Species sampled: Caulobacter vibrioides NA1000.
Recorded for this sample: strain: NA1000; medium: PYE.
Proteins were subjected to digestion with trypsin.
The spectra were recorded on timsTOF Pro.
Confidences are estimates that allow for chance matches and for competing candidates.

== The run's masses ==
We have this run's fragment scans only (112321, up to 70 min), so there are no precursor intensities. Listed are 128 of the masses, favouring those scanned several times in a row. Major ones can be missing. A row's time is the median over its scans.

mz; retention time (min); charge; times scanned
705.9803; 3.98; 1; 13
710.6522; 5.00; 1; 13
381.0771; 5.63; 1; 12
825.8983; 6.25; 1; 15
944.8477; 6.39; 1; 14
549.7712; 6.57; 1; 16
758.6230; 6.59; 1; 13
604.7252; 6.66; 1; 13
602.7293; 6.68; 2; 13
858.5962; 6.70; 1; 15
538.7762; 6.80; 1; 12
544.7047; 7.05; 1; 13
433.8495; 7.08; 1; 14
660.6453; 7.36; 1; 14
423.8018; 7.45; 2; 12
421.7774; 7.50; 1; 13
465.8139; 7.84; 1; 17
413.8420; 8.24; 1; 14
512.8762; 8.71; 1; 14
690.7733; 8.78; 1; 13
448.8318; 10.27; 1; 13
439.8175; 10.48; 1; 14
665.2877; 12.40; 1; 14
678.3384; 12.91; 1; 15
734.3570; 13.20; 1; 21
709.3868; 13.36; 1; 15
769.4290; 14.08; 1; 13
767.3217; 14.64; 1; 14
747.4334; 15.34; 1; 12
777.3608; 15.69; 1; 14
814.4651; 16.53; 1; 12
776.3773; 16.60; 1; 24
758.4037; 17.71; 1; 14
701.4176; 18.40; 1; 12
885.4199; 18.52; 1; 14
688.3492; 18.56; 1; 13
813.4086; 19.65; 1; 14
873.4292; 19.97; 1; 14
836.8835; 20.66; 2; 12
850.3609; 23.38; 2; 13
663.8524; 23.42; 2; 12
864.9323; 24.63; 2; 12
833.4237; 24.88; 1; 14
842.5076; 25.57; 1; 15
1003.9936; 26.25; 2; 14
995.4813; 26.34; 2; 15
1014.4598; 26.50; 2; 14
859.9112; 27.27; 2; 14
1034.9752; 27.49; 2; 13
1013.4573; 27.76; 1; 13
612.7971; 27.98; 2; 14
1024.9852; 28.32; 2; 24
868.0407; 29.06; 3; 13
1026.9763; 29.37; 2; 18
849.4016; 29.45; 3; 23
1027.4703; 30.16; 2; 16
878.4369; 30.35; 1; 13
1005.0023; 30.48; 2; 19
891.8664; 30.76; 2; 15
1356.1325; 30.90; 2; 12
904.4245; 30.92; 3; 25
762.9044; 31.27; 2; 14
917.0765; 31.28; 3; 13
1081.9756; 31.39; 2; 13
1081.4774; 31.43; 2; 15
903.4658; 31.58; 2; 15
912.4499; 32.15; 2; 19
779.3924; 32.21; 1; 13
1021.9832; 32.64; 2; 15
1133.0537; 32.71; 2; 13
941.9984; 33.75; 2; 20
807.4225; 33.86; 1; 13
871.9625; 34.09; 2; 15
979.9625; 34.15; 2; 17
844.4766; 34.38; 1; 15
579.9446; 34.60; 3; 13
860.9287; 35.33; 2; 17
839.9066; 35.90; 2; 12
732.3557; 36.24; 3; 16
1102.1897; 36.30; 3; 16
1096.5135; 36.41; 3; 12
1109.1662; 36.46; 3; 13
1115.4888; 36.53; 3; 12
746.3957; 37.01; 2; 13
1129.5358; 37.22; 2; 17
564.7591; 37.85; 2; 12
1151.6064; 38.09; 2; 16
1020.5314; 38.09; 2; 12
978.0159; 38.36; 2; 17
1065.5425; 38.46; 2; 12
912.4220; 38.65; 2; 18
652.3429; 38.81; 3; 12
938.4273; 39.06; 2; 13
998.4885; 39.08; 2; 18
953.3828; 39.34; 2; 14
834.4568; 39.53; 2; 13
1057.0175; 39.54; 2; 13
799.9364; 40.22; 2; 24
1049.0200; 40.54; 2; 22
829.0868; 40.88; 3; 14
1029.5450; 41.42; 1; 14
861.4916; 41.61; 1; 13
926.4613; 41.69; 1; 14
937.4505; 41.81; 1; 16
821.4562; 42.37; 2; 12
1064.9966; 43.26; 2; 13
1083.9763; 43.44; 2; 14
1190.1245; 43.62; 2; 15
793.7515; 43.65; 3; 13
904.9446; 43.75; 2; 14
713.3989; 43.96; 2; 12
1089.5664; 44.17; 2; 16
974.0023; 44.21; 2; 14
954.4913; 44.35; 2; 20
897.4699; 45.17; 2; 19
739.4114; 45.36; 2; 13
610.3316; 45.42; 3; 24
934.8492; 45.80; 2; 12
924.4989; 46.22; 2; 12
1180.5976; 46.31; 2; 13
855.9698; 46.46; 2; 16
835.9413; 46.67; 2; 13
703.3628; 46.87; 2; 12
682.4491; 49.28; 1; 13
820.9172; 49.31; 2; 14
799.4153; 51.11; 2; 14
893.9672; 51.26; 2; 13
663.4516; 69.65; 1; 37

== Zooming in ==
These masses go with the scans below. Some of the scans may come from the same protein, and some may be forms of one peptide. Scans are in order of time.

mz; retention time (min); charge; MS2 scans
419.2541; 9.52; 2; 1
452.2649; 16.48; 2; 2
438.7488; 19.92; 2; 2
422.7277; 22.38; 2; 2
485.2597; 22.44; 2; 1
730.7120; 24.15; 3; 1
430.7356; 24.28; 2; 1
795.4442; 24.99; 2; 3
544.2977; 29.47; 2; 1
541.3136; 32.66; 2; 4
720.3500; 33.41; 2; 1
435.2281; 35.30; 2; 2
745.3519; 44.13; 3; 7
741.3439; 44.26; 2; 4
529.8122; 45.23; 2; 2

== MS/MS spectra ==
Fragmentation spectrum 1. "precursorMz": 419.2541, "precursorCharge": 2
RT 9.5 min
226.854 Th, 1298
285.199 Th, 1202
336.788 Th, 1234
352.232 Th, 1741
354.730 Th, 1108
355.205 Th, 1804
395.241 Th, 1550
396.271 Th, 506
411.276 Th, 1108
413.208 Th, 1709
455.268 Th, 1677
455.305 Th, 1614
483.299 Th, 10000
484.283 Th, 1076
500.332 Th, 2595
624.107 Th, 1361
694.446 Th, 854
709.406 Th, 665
Shortlist: {"RGVVAHAK": 0.50}
Source protein: Large ribosomal subunit protein bL20 (rplT, B8H308), if the peptide is right
Assigned peaks: 285.199 [a3], 355.205 [y3], 395.241 [b4-NH3], 483.299 [b5]

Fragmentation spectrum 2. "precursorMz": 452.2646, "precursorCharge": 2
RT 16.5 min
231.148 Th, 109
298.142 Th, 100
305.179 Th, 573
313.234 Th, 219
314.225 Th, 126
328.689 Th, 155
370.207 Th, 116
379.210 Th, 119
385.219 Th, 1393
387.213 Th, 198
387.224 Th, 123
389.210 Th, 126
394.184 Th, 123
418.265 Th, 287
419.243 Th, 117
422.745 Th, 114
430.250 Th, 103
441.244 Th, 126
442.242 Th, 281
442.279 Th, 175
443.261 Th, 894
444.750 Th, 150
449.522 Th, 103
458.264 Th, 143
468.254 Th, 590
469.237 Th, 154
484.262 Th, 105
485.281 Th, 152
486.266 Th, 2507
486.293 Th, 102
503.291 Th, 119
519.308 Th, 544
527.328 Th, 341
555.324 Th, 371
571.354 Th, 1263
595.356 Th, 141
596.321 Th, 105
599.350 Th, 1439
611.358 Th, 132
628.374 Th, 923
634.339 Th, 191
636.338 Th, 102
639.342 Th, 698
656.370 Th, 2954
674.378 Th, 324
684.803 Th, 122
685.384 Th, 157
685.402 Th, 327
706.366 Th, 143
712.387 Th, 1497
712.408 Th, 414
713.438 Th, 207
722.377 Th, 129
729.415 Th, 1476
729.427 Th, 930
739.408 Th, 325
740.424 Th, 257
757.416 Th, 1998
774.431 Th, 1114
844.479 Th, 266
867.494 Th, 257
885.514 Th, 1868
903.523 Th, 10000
Shortlist: {"RIDTLGTK": 0.99}
Source protein: Protein translocase subunit SecD (secD, A0A0H3C9Q4)
Assigned peaks: 305.179 [y3], 328.689 [b6(2+)], 370.207 [b7-H2O(2+)], 379.210 [b7(2+)], 385.219 [b3], 418.265 [y4], 443.261 [parent-H2O(2+)], 468.254 [b4-H2O], 469.237 [b4-NH3], 486.266 [b4], 519.308 [y5], 571.354 [a5], 599.350 [b5], 628.374 [a6], 634.339 [y6], 639.342 [b6-NH3], 656.370 [b6], 729.415 [y7-H2O], 729.427 [a7], 739.408 [b7-H2O], 757.416 [b7], 903.523 [parent]

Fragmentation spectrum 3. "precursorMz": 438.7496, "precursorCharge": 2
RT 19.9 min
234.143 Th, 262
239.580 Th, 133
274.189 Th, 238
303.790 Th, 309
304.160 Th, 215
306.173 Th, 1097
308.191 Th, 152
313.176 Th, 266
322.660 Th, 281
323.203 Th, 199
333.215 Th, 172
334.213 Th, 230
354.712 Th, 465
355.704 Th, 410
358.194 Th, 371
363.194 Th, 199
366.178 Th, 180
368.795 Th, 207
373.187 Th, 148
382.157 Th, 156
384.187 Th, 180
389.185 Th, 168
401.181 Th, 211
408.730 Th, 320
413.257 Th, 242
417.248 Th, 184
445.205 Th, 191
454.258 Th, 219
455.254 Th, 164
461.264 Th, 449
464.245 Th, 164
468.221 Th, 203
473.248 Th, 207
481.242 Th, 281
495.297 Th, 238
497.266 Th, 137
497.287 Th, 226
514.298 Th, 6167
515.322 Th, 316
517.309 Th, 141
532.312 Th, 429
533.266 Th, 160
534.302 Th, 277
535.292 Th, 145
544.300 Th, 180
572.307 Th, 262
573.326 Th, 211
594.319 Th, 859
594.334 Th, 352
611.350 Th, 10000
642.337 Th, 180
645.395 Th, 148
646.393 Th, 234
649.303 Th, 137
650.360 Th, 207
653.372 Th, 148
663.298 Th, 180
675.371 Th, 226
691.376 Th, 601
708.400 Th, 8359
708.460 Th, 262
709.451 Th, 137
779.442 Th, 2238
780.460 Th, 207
Shortlist: {"PAPPPIER": 0.99}
Source protein: Uncharacterized protein (CCNA_02091, A0A0H3C8X9)
Assigned peaks: 304.160 [y2], 354.712 [y6(2+)], 417.248 [y3], 497.266 [y4-NH3], 514.298 [y4], 594.319 [y5-NH3], 611.350 [y5], 691.376 [y6-NH3], 708.400 [y6], 779.442 [y7]

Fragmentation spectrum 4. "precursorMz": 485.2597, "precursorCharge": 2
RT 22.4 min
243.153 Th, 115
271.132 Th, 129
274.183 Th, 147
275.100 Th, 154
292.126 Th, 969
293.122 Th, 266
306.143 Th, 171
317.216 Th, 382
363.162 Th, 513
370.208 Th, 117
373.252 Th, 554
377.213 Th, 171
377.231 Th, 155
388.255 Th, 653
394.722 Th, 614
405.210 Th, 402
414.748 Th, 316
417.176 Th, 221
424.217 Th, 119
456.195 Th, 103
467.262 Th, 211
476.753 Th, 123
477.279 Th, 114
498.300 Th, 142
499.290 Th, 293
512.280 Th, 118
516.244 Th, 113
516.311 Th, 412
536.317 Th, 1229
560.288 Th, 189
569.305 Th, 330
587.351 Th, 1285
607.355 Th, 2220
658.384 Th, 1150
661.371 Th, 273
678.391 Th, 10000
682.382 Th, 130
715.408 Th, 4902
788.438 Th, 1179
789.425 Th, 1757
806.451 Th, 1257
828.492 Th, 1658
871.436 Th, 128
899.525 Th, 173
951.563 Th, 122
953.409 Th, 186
Shortlist: {"YQAAYVVR": 0.99}
Source protein: Protein translocase subunit SecD (secD, A0A0H3C9Q4)
Assigned peaks: 274.183 [y2], 275.100 [b2-NH3], 292.126 [b2], 306.143 [internal-AAY], 363.162 [b3], 373.252 [y3], 405.210 [internal-AAYV], 417.176 [b4-NH3], 476.753 [parent-NH3(2+)], 536.317 [y4], 607.355 [y5], 661.371 [y6-NH3], 678.391 [y6], 789.425 [y7-NH3], 806.451 [y7]
Another precursor seems to contribute: AALGAAQAGLK, charge 2, m/z 485.78; its peaks: 317.216 [y3], 388.255 [y4], 516.311 [y5], 587.351 [y6], 658.384 [y7], 715.408 [y8], 828.492 [y9], 899.525 [y10]

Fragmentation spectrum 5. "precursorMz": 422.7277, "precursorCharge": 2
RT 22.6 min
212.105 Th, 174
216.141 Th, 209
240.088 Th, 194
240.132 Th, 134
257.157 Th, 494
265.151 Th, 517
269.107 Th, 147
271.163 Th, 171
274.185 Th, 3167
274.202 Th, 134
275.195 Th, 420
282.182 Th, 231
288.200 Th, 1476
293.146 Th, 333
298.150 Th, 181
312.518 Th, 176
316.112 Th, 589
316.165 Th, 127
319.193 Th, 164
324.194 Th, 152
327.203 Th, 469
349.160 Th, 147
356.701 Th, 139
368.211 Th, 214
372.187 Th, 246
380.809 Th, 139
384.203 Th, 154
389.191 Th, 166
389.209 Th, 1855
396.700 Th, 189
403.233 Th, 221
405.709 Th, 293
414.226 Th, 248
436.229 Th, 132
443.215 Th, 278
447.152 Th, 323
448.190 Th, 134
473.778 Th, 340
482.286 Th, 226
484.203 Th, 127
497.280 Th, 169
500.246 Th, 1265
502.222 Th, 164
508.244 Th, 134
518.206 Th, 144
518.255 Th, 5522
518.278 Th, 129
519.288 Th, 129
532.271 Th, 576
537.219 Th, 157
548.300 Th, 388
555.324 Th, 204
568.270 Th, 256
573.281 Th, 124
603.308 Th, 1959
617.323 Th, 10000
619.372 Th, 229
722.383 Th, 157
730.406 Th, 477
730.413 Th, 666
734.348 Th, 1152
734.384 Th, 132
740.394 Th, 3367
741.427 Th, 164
Shortlist: {"NLVEDVR": 0.99}
Source protein: Protein translocase subunit SecD (secD, A0A0H3C9Q4)
Assigned peaks: 257.157 [y2-NH3], 274.185 [y2], 327.203 [b3], 356.701 [y6-H2O(2+)], 372.187 [y3-NH3], 389.209 [y3], 443.215 [internal-VEDV], 500.246 [y4-H2O], 518.255 [y4], 617.323 [y5], 730.406 [y6]

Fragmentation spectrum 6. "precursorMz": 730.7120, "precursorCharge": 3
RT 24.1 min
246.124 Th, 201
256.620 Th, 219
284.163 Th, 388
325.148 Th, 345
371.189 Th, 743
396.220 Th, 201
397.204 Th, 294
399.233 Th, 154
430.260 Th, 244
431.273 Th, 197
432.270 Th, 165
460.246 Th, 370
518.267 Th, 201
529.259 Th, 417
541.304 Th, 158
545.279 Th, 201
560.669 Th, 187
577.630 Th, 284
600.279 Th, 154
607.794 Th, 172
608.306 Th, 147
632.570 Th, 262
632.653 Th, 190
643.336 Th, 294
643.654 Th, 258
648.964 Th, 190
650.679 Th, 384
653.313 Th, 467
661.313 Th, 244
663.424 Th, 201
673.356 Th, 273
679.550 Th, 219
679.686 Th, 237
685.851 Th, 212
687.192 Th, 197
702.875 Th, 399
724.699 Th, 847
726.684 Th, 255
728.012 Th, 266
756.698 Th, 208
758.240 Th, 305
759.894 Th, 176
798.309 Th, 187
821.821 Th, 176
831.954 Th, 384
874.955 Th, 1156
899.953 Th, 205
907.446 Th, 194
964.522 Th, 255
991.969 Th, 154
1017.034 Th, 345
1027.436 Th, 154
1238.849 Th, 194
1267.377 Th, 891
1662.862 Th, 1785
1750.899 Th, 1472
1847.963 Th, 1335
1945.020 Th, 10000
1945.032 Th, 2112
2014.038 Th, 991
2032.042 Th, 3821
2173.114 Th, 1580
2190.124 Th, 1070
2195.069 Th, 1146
Shortlist: {"SASPVSPPVSHPQPTYQPVSK": 0.50}
Source protein: Uncharacterized protein (CCNA_02091, A0A0H3C8X9), if the peptide is right
Assigned peaks: 325.148 [b4-H2O], 371.189 [internal-SPVS], 430.260 [y4], 460.246 [y8(2+)], 518.267 [internal-PPVSH], 529.259 [b6], 608.306 [b7-H2O], 724.699 [parent-H2O(3+)], 874.955 [y16(2+)], 1847.963 [y17], 1945.020 [y18], 2014.038 [y19-H2O], 2032.042 [y19], 2190.124 [parent]

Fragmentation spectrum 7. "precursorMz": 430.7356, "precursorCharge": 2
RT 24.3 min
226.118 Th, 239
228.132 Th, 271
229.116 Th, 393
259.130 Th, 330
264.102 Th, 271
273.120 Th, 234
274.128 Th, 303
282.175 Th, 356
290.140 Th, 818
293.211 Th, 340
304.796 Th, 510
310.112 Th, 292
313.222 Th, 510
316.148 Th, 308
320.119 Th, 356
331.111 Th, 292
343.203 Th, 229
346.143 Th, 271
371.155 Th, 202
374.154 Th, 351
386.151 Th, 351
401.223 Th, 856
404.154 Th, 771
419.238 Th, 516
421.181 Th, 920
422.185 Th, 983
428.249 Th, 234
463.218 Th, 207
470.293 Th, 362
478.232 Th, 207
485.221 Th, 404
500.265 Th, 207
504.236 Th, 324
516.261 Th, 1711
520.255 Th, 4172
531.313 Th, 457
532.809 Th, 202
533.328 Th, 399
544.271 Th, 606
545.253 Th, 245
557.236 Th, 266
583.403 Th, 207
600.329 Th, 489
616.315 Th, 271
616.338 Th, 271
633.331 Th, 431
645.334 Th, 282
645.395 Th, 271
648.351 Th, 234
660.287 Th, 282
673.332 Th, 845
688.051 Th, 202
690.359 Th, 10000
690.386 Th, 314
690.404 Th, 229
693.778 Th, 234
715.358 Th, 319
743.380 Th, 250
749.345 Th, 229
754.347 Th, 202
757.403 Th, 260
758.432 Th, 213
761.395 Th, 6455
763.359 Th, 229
Shortlist: {"VAGIVMDR": 0.99}
Source protein: Large ribosomal subunit protein bL20 (rplT, B8H308)
Assigned peaks: 228.132 [b3], 273.120 [y2-NH3], 290.140 [y2], 404.154 [y3-NH3], 421.181 [y3], 520.255 [y4], 616.315 [y5-NH3], 633.331 [y5], 673.332 [y6-NH3], 690.359 [y6], 743.380 [y7-H2O], 761.395 [y7]

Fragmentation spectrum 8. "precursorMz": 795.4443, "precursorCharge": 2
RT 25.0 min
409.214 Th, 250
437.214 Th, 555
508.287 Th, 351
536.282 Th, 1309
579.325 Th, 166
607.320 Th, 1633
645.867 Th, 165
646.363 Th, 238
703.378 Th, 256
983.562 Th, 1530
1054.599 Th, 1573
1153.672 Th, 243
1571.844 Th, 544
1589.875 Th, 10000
Shortlist: {"AIDHVAPQAQTVALR": 0.90}
Source protein: Uncharacterized protein (CCNA_02091, A0A0H3C8X9)
Assigned peaks: 437.214 [b4], 508.287 [a5], 536.282 [b5], 579.325 [a6], 607.320 [b6], 645.867 [y12(2+)], 646.363 [y12(2+) isotope], 703.378 [y13(2+)], 983.562 [y9], 1054.599 [y10], 1153.672 [y11], 1589.875 [parent]

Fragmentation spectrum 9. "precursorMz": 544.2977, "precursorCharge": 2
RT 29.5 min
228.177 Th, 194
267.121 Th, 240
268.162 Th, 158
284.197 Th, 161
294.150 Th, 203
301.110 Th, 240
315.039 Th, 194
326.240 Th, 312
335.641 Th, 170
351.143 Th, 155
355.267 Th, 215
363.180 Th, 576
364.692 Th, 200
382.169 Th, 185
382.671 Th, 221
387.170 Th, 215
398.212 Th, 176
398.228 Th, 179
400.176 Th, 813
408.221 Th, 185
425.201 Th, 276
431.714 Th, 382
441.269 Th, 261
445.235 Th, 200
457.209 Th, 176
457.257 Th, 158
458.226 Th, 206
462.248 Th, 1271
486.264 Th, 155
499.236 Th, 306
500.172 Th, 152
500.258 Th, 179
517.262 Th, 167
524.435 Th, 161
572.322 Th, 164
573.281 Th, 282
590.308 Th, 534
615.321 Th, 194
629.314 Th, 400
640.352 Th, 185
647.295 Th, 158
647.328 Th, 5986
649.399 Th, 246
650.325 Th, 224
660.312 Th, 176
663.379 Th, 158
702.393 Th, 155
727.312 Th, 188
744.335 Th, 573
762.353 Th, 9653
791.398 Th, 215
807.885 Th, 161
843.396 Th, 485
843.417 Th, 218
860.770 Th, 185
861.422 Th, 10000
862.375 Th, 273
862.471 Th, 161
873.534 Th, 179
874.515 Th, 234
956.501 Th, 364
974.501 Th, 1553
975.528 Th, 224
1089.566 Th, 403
Shortlist: {"LLVDGQVMGR": 0.99}
Source protein: Uncharacterized protein (CCNA_02091, A0A0H3C8X9)
Assigned peaks: 326.240 [b3], 363.180 [y3], 441.269 [b4], 462.248 [y4], 573.281 [y5-NH3], 590.308 [y5], 647.328 [y6], 744.335 [y7-H2O], 762.353 [y7], 843.417 [y8-H2O], 861.422 [y8], 956.501 [y9-H2O], 974.501 [y9]

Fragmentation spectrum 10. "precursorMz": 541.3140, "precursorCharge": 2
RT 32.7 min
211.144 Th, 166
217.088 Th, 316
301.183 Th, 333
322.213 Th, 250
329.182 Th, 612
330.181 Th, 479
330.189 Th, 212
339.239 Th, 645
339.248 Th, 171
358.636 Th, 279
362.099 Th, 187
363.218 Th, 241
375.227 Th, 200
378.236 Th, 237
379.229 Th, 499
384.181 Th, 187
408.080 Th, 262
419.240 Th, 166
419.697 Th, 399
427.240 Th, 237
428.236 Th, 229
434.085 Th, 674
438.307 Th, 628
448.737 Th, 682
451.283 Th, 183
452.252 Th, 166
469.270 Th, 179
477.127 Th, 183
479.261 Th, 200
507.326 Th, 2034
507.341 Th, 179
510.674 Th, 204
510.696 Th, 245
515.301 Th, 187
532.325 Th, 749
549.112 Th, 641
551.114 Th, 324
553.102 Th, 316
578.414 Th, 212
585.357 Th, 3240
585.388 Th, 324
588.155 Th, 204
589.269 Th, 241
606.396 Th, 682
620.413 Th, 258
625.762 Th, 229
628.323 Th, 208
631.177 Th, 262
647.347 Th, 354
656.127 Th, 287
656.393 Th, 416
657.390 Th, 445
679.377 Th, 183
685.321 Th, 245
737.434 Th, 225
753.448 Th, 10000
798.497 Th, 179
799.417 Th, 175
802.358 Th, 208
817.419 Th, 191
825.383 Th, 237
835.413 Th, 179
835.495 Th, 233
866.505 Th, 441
Shortlist: {"SGALPAPLKVE": 0.99}
Source protein: Protein translocase subunit SecD (secD, A0A0H3C9Q4)
Assigned peaks: 211.144 [internal-LP], 329.182 [b4], 339.239 [internal-PLK], 375.227 [y3], 379.229 [internal-LPAP], 438.307 [internal-PLKV], 479.261 [b6-H2O], 507.326 [internal-PAPLK], 585.357 [y5], 606.396 [internal-PAPLKV], 656.393 [y6], 753.448 [y7], 835.495 [b9]

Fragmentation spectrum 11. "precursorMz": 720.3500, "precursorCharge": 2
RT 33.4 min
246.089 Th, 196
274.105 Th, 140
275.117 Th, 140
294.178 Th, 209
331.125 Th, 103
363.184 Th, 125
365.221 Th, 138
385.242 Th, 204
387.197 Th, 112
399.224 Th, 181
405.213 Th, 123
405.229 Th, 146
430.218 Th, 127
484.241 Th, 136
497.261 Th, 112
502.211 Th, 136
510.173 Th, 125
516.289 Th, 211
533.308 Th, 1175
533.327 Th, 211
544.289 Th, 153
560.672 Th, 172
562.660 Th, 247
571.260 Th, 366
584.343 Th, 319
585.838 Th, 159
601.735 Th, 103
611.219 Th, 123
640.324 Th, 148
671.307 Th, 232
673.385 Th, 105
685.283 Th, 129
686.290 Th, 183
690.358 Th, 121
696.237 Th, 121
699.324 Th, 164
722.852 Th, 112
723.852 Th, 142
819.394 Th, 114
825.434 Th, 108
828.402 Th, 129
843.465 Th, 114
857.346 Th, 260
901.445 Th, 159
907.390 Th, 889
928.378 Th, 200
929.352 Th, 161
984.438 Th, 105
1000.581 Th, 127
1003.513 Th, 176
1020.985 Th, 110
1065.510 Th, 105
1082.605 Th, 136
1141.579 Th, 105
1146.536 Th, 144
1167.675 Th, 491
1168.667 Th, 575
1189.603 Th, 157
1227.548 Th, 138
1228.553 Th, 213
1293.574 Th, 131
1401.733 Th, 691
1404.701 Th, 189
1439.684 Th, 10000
Shortlist: {"VLADIAGNDPAAFK with a potassium ion in place of a proton (+37.956 Da); the site is not settled": 0.90}
Source protein: Large ribosomal subunit protein bL20 (rplT, B8H308)
Assigned peaks: 294.178 [y2], 365.221 [y3], 399.224 [b4], 516.289 [y5-NH3], 533.308 [y5], 686.290 [y6], 857.346 [y8], 907.390 [b9], 928.378 [y9], 1146.536 [b12], 1227.548 [y12], 1293.574 [b13], 1439.684 [parent]

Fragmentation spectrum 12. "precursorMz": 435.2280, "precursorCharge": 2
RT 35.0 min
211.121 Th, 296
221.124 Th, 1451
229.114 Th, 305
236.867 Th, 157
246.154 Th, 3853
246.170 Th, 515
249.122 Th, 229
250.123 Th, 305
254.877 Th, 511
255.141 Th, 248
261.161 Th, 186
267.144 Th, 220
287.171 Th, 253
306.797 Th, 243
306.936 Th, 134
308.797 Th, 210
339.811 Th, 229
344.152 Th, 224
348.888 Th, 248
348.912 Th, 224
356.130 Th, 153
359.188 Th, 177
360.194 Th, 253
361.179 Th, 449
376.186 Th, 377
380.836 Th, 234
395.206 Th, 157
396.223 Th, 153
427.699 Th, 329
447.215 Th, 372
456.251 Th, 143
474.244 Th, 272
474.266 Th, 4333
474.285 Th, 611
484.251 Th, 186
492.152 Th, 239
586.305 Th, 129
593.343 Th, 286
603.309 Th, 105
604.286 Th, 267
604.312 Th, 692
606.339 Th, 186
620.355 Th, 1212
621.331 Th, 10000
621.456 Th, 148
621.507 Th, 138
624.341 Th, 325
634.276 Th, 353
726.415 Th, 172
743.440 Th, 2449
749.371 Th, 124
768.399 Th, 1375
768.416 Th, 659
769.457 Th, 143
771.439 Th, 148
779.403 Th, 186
Shortlist: no reliable match

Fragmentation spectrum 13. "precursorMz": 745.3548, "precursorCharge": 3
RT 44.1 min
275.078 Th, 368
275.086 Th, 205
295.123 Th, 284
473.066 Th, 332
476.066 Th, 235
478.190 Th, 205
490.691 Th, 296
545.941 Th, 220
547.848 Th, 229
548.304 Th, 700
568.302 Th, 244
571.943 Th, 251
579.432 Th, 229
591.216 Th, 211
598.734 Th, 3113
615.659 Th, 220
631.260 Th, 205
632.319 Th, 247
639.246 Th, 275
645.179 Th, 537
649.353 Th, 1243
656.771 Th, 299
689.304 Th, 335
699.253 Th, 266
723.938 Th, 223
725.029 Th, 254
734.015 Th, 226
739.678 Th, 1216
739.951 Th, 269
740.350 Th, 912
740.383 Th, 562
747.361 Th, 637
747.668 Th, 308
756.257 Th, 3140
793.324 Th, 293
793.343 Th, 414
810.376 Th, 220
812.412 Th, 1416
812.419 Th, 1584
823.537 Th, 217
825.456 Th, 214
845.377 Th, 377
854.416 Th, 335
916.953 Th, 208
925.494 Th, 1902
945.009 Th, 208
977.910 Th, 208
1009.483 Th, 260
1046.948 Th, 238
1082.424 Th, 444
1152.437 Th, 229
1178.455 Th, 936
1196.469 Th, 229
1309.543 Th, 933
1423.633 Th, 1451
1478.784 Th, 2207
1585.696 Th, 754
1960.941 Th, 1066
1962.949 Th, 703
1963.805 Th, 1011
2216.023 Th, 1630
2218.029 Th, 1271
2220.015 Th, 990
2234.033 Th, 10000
Shortlist: unidentified

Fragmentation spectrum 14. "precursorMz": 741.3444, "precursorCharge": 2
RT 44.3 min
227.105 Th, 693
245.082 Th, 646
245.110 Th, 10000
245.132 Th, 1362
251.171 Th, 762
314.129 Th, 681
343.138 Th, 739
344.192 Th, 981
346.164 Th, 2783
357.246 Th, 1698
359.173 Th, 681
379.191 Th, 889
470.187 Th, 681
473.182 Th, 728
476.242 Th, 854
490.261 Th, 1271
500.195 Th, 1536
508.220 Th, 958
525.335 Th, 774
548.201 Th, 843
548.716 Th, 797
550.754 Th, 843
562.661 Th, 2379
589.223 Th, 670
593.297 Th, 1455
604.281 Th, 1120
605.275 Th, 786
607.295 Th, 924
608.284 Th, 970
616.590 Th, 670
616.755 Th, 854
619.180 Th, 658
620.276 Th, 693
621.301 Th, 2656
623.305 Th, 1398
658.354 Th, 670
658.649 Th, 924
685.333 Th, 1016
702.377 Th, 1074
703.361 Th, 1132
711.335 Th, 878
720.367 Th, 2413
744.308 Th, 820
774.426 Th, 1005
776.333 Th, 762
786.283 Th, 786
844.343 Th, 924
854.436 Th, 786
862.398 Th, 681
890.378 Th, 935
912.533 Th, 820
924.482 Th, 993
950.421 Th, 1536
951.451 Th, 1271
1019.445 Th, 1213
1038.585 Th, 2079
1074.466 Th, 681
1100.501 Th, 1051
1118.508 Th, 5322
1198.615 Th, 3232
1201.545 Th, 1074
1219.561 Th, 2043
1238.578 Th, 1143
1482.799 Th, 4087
Shortlist: {"LTFQMVDDSVTPE": 0.99}
Source protein: Protein translocase subunit SecD (secD, A0A0H3C9Q4)
Assigned peaks: 245.110 [y2], 344.192 [b3-H2O], 359.173 [internal-QMV], 490.261 [b4], 508.220 [internal-TFQM], 604.281 [b5-NH3], 621.301 [b5], 720.367 [b6], 950.421 [b8], 1019.445 [b9-H2O], 1118.508 [b10-H2O], 1219.561 [b11-H2O]

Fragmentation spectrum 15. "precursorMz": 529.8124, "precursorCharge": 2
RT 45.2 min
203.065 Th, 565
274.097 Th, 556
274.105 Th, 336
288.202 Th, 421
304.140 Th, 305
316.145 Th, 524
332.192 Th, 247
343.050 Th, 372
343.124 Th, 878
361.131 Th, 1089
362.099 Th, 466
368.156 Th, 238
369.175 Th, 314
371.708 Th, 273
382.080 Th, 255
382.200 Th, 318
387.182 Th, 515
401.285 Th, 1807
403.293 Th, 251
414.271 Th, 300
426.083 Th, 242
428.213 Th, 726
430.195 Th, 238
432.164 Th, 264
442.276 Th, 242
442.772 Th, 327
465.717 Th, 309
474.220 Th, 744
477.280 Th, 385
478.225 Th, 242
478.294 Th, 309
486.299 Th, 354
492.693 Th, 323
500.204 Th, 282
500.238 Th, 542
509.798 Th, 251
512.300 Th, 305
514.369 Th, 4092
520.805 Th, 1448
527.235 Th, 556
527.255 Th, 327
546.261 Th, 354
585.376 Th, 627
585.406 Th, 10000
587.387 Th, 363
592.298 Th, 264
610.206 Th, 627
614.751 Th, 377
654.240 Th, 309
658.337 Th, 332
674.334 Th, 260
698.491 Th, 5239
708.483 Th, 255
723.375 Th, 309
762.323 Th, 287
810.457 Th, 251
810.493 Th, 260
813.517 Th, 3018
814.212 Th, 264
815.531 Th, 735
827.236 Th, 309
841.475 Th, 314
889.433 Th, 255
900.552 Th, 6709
Shortlist: {"SASDLALLLR": 0.99}
Source protein: Protein translocase subunit SecD (secD, A0A0H3C9Q4)
Assigned peaks: 203.065 [internal-SD], 274.105 [internal-ASD], 288.202 [y2], 343.124 [b4-H2O], 361.131 [b4], 401.285 [y3], 474.220 [b5], 486.299 [y9(2+)], 514.369 [y4], 520.805 [parent-H2O(2+)], 585.406 [y5], 658.337 [b7], 698.491 [y6], 813.517 [y7], 900.552 [y8]

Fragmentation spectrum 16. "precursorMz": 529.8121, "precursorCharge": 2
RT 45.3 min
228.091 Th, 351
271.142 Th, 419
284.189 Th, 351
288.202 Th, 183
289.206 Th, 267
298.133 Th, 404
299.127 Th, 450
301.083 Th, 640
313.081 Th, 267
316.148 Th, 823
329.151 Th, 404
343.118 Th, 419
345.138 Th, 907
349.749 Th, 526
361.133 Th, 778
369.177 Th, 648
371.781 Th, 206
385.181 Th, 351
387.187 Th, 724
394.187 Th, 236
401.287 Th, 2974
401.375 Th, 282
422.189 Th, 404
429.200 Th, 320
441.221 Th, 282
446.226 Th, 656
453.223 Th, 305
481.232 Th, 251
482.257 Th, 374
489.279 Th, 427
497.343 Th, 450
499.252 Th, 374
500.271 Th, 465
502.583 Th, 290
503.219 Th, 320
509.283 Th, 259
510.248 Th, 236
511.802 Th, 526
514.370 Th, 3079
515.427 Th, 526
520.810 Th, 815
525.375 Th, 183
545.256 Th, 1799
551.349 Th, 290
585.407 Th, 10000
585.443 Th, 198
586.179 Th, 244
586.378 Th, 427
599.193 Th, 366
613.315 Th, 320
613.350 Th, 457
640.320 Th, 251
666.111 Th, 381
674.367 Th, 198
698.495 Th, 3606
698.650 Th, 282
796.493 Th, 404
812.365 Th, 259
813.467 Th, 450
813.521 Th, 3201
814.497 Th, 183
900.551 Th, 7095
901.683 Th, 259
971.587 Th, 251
The same precursor as scan 15 and at about the same time. Shared peaks include scan 15's b4, y2, y3, y4, y5, y6, y7 and y8.
Shortlist: {"SASDLALLLR": 0.99}
Source protein: Protein translocase subunit SecD (secD, A0A0H3C9Q4)
Assigned peaks: 288.202 [y2], 316.148 [internal-SDL], 349.749 [y6(2+)], 361.133 [b4], 387.187 [internal-ASDL], 401.287 [y3], 497.343 [y4-NH3], 514.370 [y4], 520.810 [parent-H2O(2+)], 545.256 [b6], 585.407 [y5], 698.495 [y6], 796.493 [y7-NH3], 813.521 [y7], 900.551 [y8], 971.587 [y9]

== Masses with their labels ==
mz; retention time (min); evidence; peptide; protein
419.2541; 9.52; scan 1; RGVVAHAK (uncertain); rplT, if the peptide is right
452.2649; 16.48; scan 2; RIDTLGTK; secD
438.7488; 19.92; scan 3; PAPPPIER; Uncharacterized protein (A0A0H3C8X9)
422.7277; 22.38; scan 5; NLVEDVR; secD
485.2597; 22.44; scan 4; YQAAYVVR; secD
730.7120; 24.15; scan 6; SASPVSPPVSHPQPTYQPVSK (only a guess); Uncharacterized protein (A0A0H3C8X9), if the peptide is right
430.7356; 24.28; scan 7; VAGIVMDR; rplT
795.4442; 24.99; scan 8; AIDHVAPQAQTVALR; Uncharacterized protein (A0A0H3C8X9)
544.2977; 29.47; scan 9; LLVDGQVMGR; Uncharacterized protein (A0A0H3C8X9)
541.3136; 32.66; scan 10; SGALPAPLKVE; secD
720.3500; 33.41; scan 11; VLADIAGNDPAAFK, carrying a potassium ion in place of a proton (+37.956 Da) at an undetermined site; rplT
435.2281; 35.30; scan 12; not assigned; -
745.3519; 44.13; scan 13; not assigned; -
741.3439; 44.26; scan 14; LTFQMVDDSVTPE; secD
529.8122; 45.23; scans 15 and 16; SASDLALLLR; secD

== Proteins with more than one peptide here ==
- Scans 2, 4, 5, 10, 14, 15 and 16: 6 peptides of Protein translocase subunit SecD (secD, A0A0H3C9Q4). These scans cover residues 73-79, 170-177, 212-224, 244-251 and 333-353 of its 532 residues.
- Scans 3, 8 and 9: 3 peptides of Uncharacterized protein (CCNA_02091, A0A0H3C8X9). These scans cover residues 92-101, 110-124 and 245-252 of its 306 residues. Scan 6 may belong here too.
- Scans 7 and 11: 2 peptides of Large ribosomal subunit protein bL20 (rplT, B8H308). These scans cover residues 85-92 and 94-107 of its 118 residues. Scan 1 may belong here too.